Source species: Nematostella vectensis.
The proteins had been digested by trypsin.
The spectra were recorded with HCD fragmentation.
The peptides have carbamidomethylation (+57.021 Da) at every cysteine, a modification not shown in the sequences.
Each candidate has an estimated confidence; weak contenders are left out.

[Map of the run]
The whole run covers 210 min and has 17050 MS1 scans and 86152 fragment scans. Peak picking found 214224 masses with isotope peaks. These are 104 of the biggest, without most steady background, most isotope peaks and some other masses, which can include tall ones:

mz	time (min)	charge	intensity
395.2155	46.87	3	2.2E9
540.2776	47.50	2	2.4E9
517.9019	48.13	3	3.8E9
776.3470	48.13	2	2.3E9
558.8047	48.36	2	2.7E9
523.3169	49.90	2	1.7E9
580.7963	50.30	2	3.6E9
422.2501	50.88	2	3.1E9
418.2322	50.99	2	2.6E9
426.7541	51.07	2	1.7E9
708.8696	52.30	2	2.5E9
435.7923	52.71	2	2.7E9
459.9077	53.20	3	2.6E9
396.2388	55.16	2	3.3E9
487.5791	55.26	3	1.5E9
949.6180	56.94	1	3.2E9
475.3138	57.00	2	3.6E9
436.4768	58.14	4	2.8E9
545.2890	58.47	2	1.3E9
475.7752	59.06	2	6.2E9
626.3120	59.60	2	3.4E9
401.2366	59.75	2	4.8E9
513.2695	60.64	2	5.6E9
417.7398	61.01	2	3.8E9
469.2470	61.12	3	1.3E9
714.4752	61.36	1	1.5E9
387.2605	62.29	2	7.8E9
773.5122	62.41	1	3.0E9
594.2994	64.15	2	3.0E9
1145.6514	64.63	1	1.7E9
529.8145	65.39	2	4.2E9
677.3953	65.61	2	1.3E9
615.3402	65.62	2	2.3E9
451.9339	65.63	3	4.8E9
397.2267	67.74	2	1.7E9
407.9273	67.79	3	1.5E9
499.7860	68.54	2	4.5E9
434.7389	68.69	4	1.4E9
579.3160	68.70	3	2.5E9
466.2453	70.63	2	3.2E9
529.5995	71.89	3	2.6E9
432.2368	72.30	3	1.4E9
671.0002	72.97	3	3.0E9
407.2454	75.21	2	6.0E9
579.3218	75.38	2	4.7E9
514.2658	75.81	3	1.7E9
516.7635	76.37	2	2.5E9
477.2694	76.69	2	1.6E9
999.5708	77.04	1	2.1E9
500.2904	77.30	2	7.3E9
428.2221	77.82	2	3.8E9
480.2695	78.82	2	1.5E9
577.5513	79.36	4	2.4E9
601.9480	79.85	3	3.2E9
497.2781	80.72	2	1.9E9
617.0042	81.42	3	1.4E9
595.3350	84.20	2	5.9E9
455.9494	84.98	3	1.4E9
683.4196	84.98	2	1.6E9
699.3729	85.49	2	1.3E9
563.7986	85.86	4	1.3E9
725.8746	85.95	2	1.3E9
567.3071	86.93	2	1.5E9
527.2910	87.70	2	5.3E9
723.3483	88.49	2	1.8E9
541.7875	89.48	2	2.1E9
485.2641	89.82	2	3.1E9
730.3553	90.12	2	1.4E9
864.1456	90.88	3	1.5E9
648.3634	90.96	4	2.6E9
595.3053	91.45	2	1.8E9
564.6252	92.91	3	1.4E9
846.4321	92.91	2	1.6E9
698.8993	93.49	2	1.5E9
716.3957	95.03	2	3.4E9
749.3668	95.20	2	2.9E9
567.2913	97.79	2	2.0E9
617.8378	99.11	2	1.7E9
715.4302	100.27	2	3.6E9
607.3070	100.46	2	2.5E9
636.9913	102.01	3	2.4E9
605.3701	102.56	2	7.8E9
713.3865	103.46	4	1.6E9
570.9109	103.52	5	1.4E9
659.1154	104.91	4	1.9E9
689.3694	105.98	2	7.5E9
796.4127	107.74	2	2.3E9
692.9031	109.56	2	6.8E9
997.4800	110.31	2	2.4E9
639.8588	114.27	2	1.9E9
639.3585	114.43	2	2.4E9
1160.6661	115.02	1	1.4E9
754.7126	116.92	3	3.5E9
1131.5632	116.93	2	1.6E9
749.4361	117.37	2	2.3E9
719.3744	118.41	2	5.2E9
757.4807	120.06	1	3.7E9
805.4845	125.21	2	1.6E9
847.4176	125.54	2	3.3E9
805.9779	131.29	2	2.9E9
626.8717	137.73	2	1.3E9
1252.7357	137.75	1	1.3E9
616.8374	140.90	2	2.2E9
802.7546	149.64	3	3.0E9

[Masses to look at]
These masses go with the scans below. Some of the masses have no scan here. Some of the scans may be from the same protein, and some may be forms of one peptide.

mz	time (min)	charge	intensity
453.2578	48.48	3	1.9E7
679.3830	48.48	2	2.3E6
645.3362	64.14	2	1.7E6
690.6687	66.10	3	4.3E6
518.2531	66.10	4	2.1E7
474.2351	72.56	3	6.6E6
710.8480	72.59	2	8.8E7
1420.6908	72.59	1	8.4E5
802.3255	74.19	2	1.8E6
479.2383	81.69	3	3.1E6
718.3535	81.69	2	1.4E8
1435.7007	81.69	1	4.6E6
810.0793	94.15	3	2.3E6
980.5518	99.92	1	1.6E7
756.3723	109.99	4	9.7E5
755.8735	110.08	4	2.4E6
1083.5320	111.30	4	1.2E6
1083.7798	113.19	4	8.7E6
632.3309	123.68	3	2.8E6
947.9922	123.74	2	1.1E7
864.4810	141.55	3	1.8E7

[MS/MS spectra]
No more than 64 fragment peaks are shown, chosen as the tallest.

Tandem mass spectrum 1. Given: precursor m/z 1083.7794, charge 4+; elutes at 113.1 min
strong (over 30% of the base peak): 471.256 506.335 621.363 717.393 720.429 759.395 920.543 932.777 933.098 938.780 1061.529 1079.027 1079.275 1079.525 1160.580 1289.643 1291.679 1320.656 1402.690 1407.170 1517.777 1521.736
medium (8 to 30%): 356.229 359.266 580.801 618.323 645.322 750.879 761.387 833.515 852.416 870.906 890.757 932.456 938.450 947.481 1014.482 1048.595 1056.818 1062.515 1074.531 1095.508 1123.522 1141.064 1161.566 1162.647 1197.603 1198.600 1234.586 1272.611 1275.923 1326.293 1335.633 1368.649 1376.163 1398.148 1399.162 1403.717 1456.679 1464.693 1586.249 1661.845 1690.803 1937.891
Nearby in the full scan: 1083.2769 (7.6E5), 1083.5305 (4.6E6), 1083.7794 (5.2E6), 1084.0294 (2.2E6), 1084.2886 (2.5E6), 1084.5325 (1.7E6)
Interpreted peaks: y13 2+ 759.395 | precursor-NH3 4+ M+2 1079.525 | y13 1517.777 | y8 920.543 | precursor-NH3 4+ M+1 1079.275 | y4 506.335 | b24 3+ M+1 938.780 | y23 2+ 1320.656 | b6 717.393 | y5 621.363 | b9 1061.529 | b24 2+ 1407.170 | b4 471.256 | precursor-NH3 4+ 1079.027 | y11 1291.679 | b11 1289.643 | y6 720.429 | b10 1160.580 | y7 833.515 | y10 1162.647 | y25 2+ 1464.693 | b19 2+ 1141.064 | y26 3+ 1014.482 | b5 618.323 | y13-NH3 2+ 750.879 | b24 3+ 938.450 | y12-NH3 1403.717 | b8 947.481 | b10 2+ 580.801 | y15 1661.845 | y24-NH3 2+ 1376.163 | y3 359.266 | b11 2+ 645.322 | y9 1048.595 | b24-H2O 2+ 1398.148 | b27 3+ 1056.818 | b3 356.229 | b20 2+ 1197.603 | b11-NH3 1272.611 | b14 1690.803
Peptide call: KVQDFVTENVELCQPDKIHICDGSPEENQSLVDFLVK via the M+2 peak
Assignment confidence: 0.99

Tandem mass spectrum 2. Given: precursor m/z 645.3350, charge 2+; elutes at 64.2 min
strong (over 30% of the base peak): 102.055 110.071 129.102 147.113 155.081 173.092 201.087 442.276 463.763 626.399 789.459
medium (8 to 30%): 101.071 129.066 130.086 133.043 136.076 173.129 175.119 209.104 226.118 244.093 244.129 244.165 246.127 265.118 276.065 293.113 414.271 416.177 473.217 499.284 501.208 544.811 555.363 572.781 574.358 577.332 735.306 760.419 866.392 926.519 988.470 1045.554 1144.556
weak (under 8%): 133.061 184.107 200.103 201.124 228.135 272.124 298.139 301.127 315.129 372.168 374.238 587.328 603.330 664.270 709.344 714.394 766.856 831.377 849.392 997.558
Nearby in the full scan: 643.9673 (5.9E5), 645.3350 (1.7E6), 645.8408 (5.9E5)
Interpreted peaks: y7 789.459 | immonium H 110.071 | y4 442.276 | y6 626.399 | y8 2+ 463.763 | immonium E 102.055 | y9 2+ 499.284 | y1 175.119 | immonium Y 136.076 | y5 555.363 | b4 501.208 | a4 473.217 | b6 735.306 | y8 926.519 | b2 293.113 | a2 265.118 | internal AHY 372.168 | b5 664.270 | y9 997.558
Peptide call: YEAHYAIPIGR
Assignment confidence: 0.99

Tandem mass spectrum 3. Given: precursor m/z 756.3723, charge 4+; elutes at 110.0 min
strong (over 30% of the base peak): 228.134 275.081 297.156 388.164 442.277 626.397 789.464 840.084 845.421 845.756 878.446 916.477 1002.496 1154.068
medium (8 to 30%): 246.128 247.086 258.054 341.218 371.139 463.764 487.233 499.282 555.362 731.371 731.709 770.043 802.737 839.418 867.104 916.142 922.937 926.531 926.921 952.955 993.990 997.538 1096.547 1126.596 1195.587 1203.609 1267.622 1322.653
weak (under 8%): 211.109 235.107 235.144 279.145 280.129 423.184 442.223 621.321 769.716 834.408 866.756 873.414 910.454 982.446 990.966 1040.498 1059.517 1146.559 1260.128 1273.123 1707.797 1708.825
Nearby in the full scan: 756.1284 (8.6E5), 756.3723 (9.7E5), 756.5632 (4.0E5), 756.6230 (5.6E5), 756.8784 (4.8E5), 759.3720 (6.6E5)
Interpreted peaks: b2 275.081 | y7 789.464 | y21 3+ M+1 845.756 | b3 388.164 | y22 3+ 878.446 | y6 626.397 | y4 442.277 | y23 3+ M+1 916.477 | y19 2+ 1154.068 | y21 3+ 845.421 | internal VQ 228.134 | y20 3+ 802.737 | y20 2+ 1203.609 | y18 3+ M+1 731.709 | y18 2+ 1096.547 | y8 2+ 463.764 | y23 3+ 916.142 | y5 555.362 | a2 247.086 | y18 3+ 731.371 | y21 2+ 1267.622 | internal IVQ 341.218 | b2-NH3 258.054 | y9 2+ 499.282 | b4 487.233 | y10 1126.596 | b3-NH3 371.139 | internal YA 235.107 | y19 3+ 769.716
Peptide call: NCIVQVDSTPFRQWYEAHYAIPIGR via the M+2 peak
Assignment confidence: 0.50
Other possibilities: NCIVQ(deam)VDSTPFRQWYEAHYAIPIGR via the M+1 peak 0.40

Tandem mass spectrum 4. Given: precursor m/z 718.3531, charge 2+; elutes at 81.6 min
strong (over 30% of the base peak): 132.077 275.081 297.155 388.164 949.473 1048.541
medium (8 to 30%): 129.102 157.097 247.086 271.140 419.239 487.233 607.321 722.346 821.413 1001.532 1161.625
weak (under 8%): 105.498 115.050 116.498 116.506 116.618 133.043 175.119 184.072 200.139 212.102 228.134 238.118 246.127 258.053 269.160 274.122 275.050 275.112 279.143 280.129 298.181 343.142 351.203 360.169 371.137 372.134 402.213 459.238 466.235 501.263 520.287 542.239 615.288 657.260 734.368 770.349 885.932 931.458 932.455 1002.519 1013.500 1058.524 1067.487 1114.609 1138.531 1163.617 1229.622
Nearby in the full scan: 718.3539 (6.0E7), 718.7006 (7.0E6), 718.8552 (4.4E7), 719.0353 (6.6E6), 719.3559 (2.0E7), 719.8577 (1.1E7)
Interpreted peaks: b2 275.081 | y9 1048.541 | b3 388.164 | y8 949.473 | y5 607.321 | y7 821.413 | y6 722.346 | y10 1161.625 | y3 419.239 | b4 487.233 | a2 247.086 | y8-NH3 932.455 | b3-NH3 371.137 | y1 175.119 | b2-NH3 258.053 | y8-H2O 931.458 | internal CI 274.122 | internal CI-CO 246.127 | y4 520.287 | y3-NH3 402.213 | internal VQ-CO 200.139 | a3 360.169 | internal VQ 228.134 | immonium C(cam) 133.043 | b5 615.288 | a4 459.238 | y8-H2O 2+ 466.235
Peptide call: NCIVQVDSTPFR
Assignment confidence: 0.99

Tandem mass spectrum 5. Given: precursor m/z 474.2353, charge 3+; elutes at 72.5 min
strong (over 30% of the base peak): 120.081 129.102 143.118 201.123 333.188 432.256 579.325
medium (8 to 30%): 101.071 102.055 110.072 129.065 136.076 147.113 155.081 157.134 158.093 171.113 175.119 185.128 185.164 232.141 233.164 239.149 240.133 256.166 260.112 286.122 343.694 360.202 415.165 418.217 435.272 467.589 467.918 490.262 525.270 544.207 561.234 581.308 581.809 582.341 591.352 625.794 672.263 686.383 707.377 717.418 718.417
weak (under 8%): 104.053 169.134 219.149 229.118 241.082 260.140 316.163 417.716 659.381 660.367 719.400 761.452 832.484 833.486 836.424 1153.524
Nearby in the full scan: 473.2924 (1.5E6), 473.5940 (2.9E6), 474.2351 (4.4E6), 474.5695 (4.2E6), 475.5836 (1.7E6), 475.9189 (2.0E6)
Interpreted peaks: immonium F 120.081 | y3 333.188 | y4 432.256 | y5 579.325 | internal VT 201.123 | a2 143.118 | y1 175.119 | b2 171.113 | internal PGME 415.165 | internal PG 155.081 | internal PGMEEQ 672.263 | y2 232.141 | internal PGMEE 544.207 | immonium Q 101.071 | immonium E 102.055 | internal PGM 286.122 | y6 707.377 | y1-NH3 158.093 | y11 2+ 625.794 | y3-NH3 316.163 | immonium M 104.053 | y10 1153.524 | y7 836.424
Peptide call: VAPGMEEQFVTGR
Assignment confidence: 0.99

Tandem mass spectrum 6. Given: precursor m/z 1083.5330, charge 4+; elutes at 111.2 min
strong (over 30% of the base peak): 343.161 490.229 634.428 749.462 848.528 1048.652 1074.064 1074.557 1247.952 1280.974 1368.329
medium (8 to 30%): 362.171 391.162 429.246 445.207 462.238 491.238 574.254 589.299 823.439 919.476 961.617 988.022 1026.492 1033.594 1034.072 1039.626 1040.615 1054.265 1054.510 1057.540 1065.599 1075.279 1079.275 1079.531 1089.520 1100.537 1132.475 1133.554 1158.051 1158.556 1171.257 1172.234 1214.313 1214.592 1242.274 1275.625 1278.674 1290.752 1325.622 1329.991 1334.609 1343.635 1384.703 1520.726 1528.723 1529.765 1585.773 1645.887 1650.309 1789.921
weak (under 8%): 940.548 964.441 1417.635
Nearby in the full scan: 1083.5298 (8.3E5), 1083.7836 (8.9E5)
Interpreted peaks: b3 343.161 | b4 490.229 | y32 3+ 1247.952 | y35 3+ 1368.329 | y9 1048.652 | y5 634.428 | y7 848.528 | y33 3+ 1280.974 | y6 749.462 | internal DFV 362.171 | y14 1645.887 | a4 462.238 | y20 2+ M+1 1158.556 | y14 2+ 823.439 | y8 961.617 | b5 589.299 | y24 2+ 1384.703 | y11 1290.752 | b19 2+ 1133.554 | y16 1789.921 | y20 2+ 1158.051 | internal QDF 391.162 | y26 2+ 1528.723 | y19 2+ 1089.520 | y22 2+ 1278.674 | y34 3+ 1329.991 | y21 2+ 1214.592 | b23-NH3 2+ 1334.609 | y30 3+ 1171.257 | b12-NH3 1417.635
Peptide call: VQDFVTENVELCQPDKIHICDGSPEENQSLVDFLVKK via the M+1 peak
Assignment confidence: 0.90
Other possibilities: VQDFVTEN(deam)VELCQPDKIHICDGSPEENQSLVDFLVKK 0.05

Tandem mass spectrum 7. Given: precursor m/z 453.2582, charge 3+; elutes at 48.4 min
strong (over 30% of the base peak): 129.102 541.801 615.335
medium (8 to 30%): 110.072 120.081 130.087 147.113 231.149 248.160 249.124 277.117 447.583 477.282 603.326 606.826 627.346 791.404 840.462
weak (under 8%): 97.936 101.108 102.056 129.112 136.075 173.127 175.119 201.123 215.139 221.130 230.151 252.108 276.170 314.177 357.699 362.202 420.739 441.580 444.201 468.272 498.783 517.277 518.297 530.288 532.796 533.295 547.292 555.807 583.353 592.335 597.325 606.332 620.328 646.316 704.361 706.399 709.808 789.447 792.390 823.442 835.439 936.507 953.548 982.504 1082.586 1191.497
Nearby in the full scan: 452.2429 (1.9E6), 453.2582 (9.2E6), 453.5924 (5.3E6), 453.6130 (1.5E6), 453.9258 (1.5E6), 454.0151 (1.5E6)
Interpreted peaks: y1-H2O 129.102 | y11 2+ 615.335 | y10 2+ 541.801 | precursor-NH3 3+ 447.583 | immonium F 120.081 | y9 2+ 477.282 | y1 147.113 | internal FE 277.117 | y1-NH3 130.087 | y6 627.346 | internal FE-CO 249.124 | y8 840.462 | y2 248.160 | y11-NH3 2+ 606.826 | y9 953.548 | y8 2+ 420.739 | y10-NH3 2+ 533.295 | y10-H2O 2+ 532.796 | a1 101.108 | immonium E 102.056 | b10 2+ 555.807 | b11 2+ 606.332 | y9-H2O 2+ 468.272 | b11-H2O 2+ 597.325 | immonium R 129.112 | y2-H2O 230.151 | b2 276.170 | y5 530.288 | b9 2+ 498.783 | b4 518.297 | y6 2+ 314.177 | y3 362.202 | y8-NH3 823.442 | b10-NH3 2+ 547.292 | b6-NH3 2+ 357.699 | y10 1082.586
Peptide call: KFELGRPPANTK
Assignment confidence: 0.99

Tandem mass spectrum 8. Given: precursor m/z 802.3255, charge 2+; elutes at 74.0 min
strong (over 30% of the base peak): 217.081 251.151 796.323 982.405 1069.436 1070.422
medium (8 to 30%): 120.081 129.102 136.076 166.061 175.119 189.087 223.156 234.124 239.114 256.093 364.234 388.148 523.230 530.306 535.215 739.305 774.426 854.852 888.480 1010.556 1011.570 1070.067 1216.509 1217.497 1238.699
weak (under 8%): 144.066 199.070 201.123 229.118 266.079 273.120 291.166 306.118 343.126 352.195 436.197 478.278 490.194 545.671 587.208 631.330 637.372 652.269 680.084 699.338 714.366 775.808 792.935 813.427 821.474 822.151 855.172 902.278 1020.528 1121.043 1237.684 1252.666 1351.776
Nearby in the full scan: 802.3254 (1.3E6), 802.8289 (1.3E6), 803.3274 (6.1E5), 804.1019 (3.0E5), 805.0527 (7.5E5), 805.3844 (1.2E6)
Interpreted peaks: y7 796.323 | y9 1069.436 | y8 982.405 | b2 217.081 | y1 175.119 | y6 739.305 | b3-H2O 256.093 | y10 1216.509 | y4 523.230 | b5 535.215 | b4 388.148 | a2 189.087 | immonium F 120.081 | b2-H2O 199.070 | y5 652.269 | internal TGN 273.120 | y3 436.197
Peptide call: DTGNFSWGSESCTR
Assignment confidence: 0.99

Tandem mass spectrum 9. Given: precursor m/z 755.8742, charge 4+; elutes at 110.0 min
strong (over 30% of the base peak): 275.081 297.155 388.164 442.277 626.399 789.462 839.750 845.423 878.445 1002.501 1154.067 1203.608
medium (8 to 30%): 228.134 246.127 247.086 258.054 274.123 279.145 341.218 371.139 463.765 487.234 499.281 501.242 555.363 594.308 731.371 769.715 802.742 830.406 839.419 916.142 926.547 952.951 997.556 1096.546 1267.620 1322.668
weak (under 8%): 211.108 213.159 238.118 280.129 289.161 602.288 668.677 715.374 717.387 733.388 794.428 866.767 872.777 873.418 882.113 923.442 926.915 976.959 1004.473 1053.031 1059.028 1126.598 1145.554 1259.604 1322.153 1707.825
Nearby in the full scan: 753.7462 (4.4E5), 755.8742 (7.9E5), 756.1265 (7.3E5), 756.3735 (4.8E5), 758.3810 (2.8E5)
Relative to scan 4, this peptide measures about 1584.78 Da heavier. The peaks in common include that scan's b2, b3 and b4.
Interpreted peaks: b2 275.081 | y22 3+ 878.445 | y7 789.462 | y6 626.399 | b3 388.164 | y21 3+ 845.423 | y4 442.277 | y19 2+ 1154.067 | y20 2+ 1203.608 | y18 2+ 1096.546 | internal VQ 228.134 | y20 3+ 802.742 | y23 3+ 916.142 | y19 3+ 769.715 | y18 3+ 731.371 | y8 2+ 463.765 | y5 555.363 | internal CI-CO 246.127 | y9 2+ 499.281 | y9 997.556 | a2 247.086 | b2-NH3 258.054 | b3-NH3 371.139 | y21 2+ 1267.620 | internal CI 274.123 | b4 487.234 | internal IVQ 341.218 | y10 1126.598 | y17 2+ 1053.031 | y19-NH3 2+ 1145.554 | y16 3+ 668.677 | internal IV 213.159
Peptide call: NCIVQVDSTPFRQWYEAHYAIPIGR
Assignment confidence: 0.99

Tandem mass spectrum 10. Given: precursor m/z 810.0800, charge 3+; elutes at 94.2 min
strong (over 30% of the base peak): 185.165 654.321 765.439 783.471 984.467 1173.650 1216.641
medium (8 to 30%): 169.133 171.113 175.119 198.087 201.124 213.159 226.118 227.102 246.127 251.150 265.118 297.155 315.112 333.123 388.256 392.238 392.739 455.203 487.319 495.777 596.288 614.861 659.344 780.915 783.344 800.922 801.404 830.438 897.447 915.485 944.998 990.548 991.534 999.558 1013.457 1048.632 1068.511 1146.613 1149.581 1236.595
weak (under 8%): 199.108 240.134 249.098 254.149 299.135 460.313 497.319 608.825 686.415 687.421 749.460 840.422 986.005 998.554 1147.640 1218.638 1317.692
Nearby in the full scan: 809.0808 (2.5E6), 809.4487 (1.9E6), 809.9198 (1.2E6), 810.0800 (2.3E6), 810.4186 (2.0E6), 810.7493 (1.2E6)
Interpreted peaks: y7 765.439 | y11 1216.641 | y9 990.548 | y9 2+ 495.777 | y1 175.119 | y16 2+ 830.438 | y12 2+ 659.344 | y15 2+ 780.915 | y12 1317.692 | y4 497.319 | y11 2+ 608.825
Peptide call: MGFGFVEVGSVTPEPQPGNPKPR via the M+1 peak
Assignment confidence: 0.90

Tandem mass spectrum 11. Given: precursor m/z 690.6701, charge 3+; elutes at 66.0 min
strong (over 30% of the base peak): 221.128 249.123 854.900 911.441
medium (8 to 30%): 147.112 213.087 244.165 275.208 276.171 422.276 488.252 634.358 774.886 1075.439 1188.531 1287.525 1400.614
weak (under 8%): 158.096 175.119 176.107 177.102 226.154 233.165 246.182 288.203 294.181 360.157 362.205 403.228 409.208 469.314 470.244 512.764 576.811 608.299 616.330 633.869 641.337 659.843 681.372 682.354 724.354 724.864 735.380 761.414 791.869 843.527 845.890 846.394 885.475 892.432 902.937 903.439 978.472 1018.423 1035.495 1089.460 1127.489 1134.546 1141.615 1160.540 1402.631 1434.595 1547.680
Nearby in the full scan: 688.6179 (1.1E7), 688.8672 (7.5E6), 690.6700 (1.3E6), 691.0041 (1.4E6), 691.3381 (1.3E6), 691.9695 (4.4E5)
Interpreted peaks: a2 221.128 | b2 249.123 | y15 2+ 911.441 | y14 2+ 854.900 | y5 634.358 | y3 422.276 | y13 2+ 774.886 | y2 275.208 | internal PDFK 488.252 | internal FK 276.171 | internal PD 213.087 | y1 147.112 | internal PDF 360.157 | y14-NH3 2+ 846.394 | y14-H2O 2+ 845.890 | precursor 2+ 1035.495 | b3 362.205 | y11 2+ 659.843 | y15-NH3 2+ 902.937 | y12 2+ 724.354
Peptide call: TFICTENERDAVPDFKK
Assignment confidence: 0.99

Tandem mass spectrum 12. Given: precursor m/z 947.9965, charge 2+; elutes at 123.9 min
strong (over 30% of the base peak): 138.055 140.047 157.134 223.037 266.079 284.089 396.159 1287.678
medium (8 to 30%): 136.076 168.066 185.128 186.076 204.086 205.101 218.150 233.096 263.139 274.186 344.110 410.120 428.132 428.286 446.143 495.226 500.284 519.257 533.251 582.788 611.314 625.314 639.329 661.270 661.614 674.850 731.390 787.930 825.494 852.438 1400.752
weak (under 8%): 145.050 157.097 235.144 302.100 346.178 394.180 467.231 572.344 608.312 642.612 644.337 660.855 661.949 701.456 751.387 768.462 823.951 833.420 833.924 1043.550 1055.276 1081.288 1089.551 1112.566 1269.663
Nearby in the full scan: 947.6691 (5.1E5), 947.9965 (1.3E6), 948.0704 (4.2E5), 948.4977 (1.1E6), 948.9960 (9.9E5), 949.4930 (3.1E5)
Interpreted peaks: y13 1287.678 | b3 396.159 | b2 233.096 | immonium Y 136.076 | b4 495.226 | y9 825.494 | a2 205.101 | b7 852.438 | y14 1400.752 | y4 428.286 | y2 218.150 | y13 2+ 644.337 | y11 1043.550 | y13-H2O 1269.663 | b5 608.312 | a4 467.231 | y6 572.344 | internal MYV 394.180 | y8 768.462
Peptide call: TMYVLPFSMGPVGSPIAK
Assignment confidence: 0.99

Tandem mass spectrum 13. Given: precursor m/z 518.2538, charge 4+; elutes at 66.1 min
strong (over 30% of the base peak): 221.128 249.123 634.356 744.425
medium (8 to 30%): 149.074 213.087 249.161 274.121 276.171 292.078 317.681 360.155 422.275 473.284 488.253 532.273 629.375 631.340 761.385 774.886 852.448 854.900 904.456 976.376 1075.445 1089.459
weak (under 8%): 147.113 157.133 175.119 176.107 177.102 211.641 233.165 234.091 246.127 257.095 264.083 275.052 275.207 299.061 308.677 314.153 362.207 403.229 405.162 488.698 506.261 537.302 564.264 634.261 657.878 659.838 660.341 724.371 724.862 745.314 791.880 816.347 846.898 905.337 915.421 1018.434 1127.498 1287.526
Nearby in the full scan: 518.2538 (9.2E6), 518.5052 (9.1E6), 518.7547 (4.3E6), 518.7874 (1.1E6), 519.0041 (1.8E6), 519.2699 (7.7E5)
The same neutral mass as scan 11, in a different charge state and at about the same time. Shared peaks include that scan's b3, y1, y2, y3, y5, y11 2+, y13 2+ and y14 2+.
Interpreted peaks: a2 221.128 | y5 634.356 | b2 249.123 | y13 2+ 774.886 | y14 2+ 854.900 | y3 422.275 | internal PD 213.087 | y5 2+ 317.681 | internal FK 276.171 | internal IC 274.121 | internal PDFK 488.253 | internal PDF 360.155 | y2 275.207 | y4 537.302 | b14-NH3 2+ 816.347 | y3 2+ 211.641 | internal IC-CO 246.127 | y1 147.113 | y11 2+ M+1 660.341 | b3 362.207 | y11 2+ 659.838 | y5-H2O 2+ 308.677
Peptide call: TFICTENERDAVPDFKK
Assignment confidence: 0.99

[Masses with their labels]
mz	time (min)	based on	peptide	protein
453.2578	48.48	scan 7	KFELGRPPANTK	40S ribosomal protein S8 (A7T0C1)
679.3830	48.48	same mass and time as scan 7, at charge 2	KFELGRPPANTK	40S ribosomal protein S8 (A7T0C1)
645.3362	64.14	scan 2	YEAHYAIPIGR	40S ribosomal protein S8 (A7T0C1)
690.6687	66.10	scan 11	TFICTENERDAVPDFKK	phosphoenolpyruvate carboxykinase (GTP) (A7S418)
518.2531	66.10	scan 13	TFICTENERDAVPDFKK	phosphoenolpyruvate carboxykinase (GTP) (A7S418)
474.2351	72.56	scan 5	VAPGMEEQFVTGR	40S ribosomal protein S8 (A7T0C1)
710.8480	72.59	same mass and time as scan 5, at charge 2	VAPGMEEQFVTGR	40S ribosomal protein S8 (A7T0C1)
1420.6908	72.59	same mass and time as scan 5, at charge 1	VAPGMEEQFVTGR	40S ribosomal protein S8 (A7T0C1)
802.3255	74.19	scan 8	DTGNFSWGSESCTR	40S ribosomal protein S8 (A7T0C1)
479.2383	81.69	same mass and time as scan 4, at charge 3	NCIVQVDSTPFR	40S ribosomal protein S8 (A7T0C1)
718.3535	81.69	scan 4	NCIVQVDSTPFR	40S ribosomal protein S8 (A7T0C1)
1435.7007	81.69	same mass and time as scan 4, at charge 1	NCIVQVDSTPFR	40S ribosomal protein S8 (A7T0C1)
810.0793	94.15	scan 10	MGFGFVEVGSVTPEPQPGNPKPR via the M+1 peak	-
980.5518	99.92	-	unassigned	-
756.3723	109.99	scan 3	NCIVQVDSTPFRQWYEAHYAIPIGR via the M+2 peak (uncertain)	40S ribosomal protein S8 (A7T0C1)
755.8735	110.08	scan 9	NCIVQVDSTPFRQWYEAHYAIPIGR	40S ribosomal protein S8 (A7T0C1)
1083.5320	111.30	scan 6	VQDFVTENVELCQPDKIHICDGSPEENQSLVDFLVKK via the M+1 peak	phosphoenolpyruvate carboxykinase (GTP) (A7S418)
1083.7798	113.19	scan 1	KVQDFVTENVELCQPDKIHICDGSPEENQSLVDFLVK via the M+2 peak	phosphoenolpyruvate carboxykinase (GTP) (A7S418)
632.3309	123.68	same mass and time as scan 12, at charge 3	TMYVLPFSMGPVGSPIAK	phosphoenolpyruvate carboxykinase (GTP) (A7S418)
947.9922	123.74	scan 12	TMYVLPFSMGPVGSPIAK	phosphoenolpyruvate carboxykinase (GTP) (A7S418)
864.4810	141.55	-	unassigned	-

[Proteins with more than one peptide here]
- Scans 1, 6, 11, 12 and 13: 4 peptides of phosphoenolpyruvate carboxykinase (GTP) (NEMVEDRAFT_v1g103590, A7S418). These scans cover residues 19-56, 85-101 and 135-152 of its 622 residues.
- Scans 2, 3, 4, 5, 7, 8 and 9: 6 peptides of 40S ribosomal protein S8 (NEMVEDRAFT_v1g195152, A7T0C1). These scans cover residues 26-37, 61-74, 99-123 and 158-170 of its 208 residues.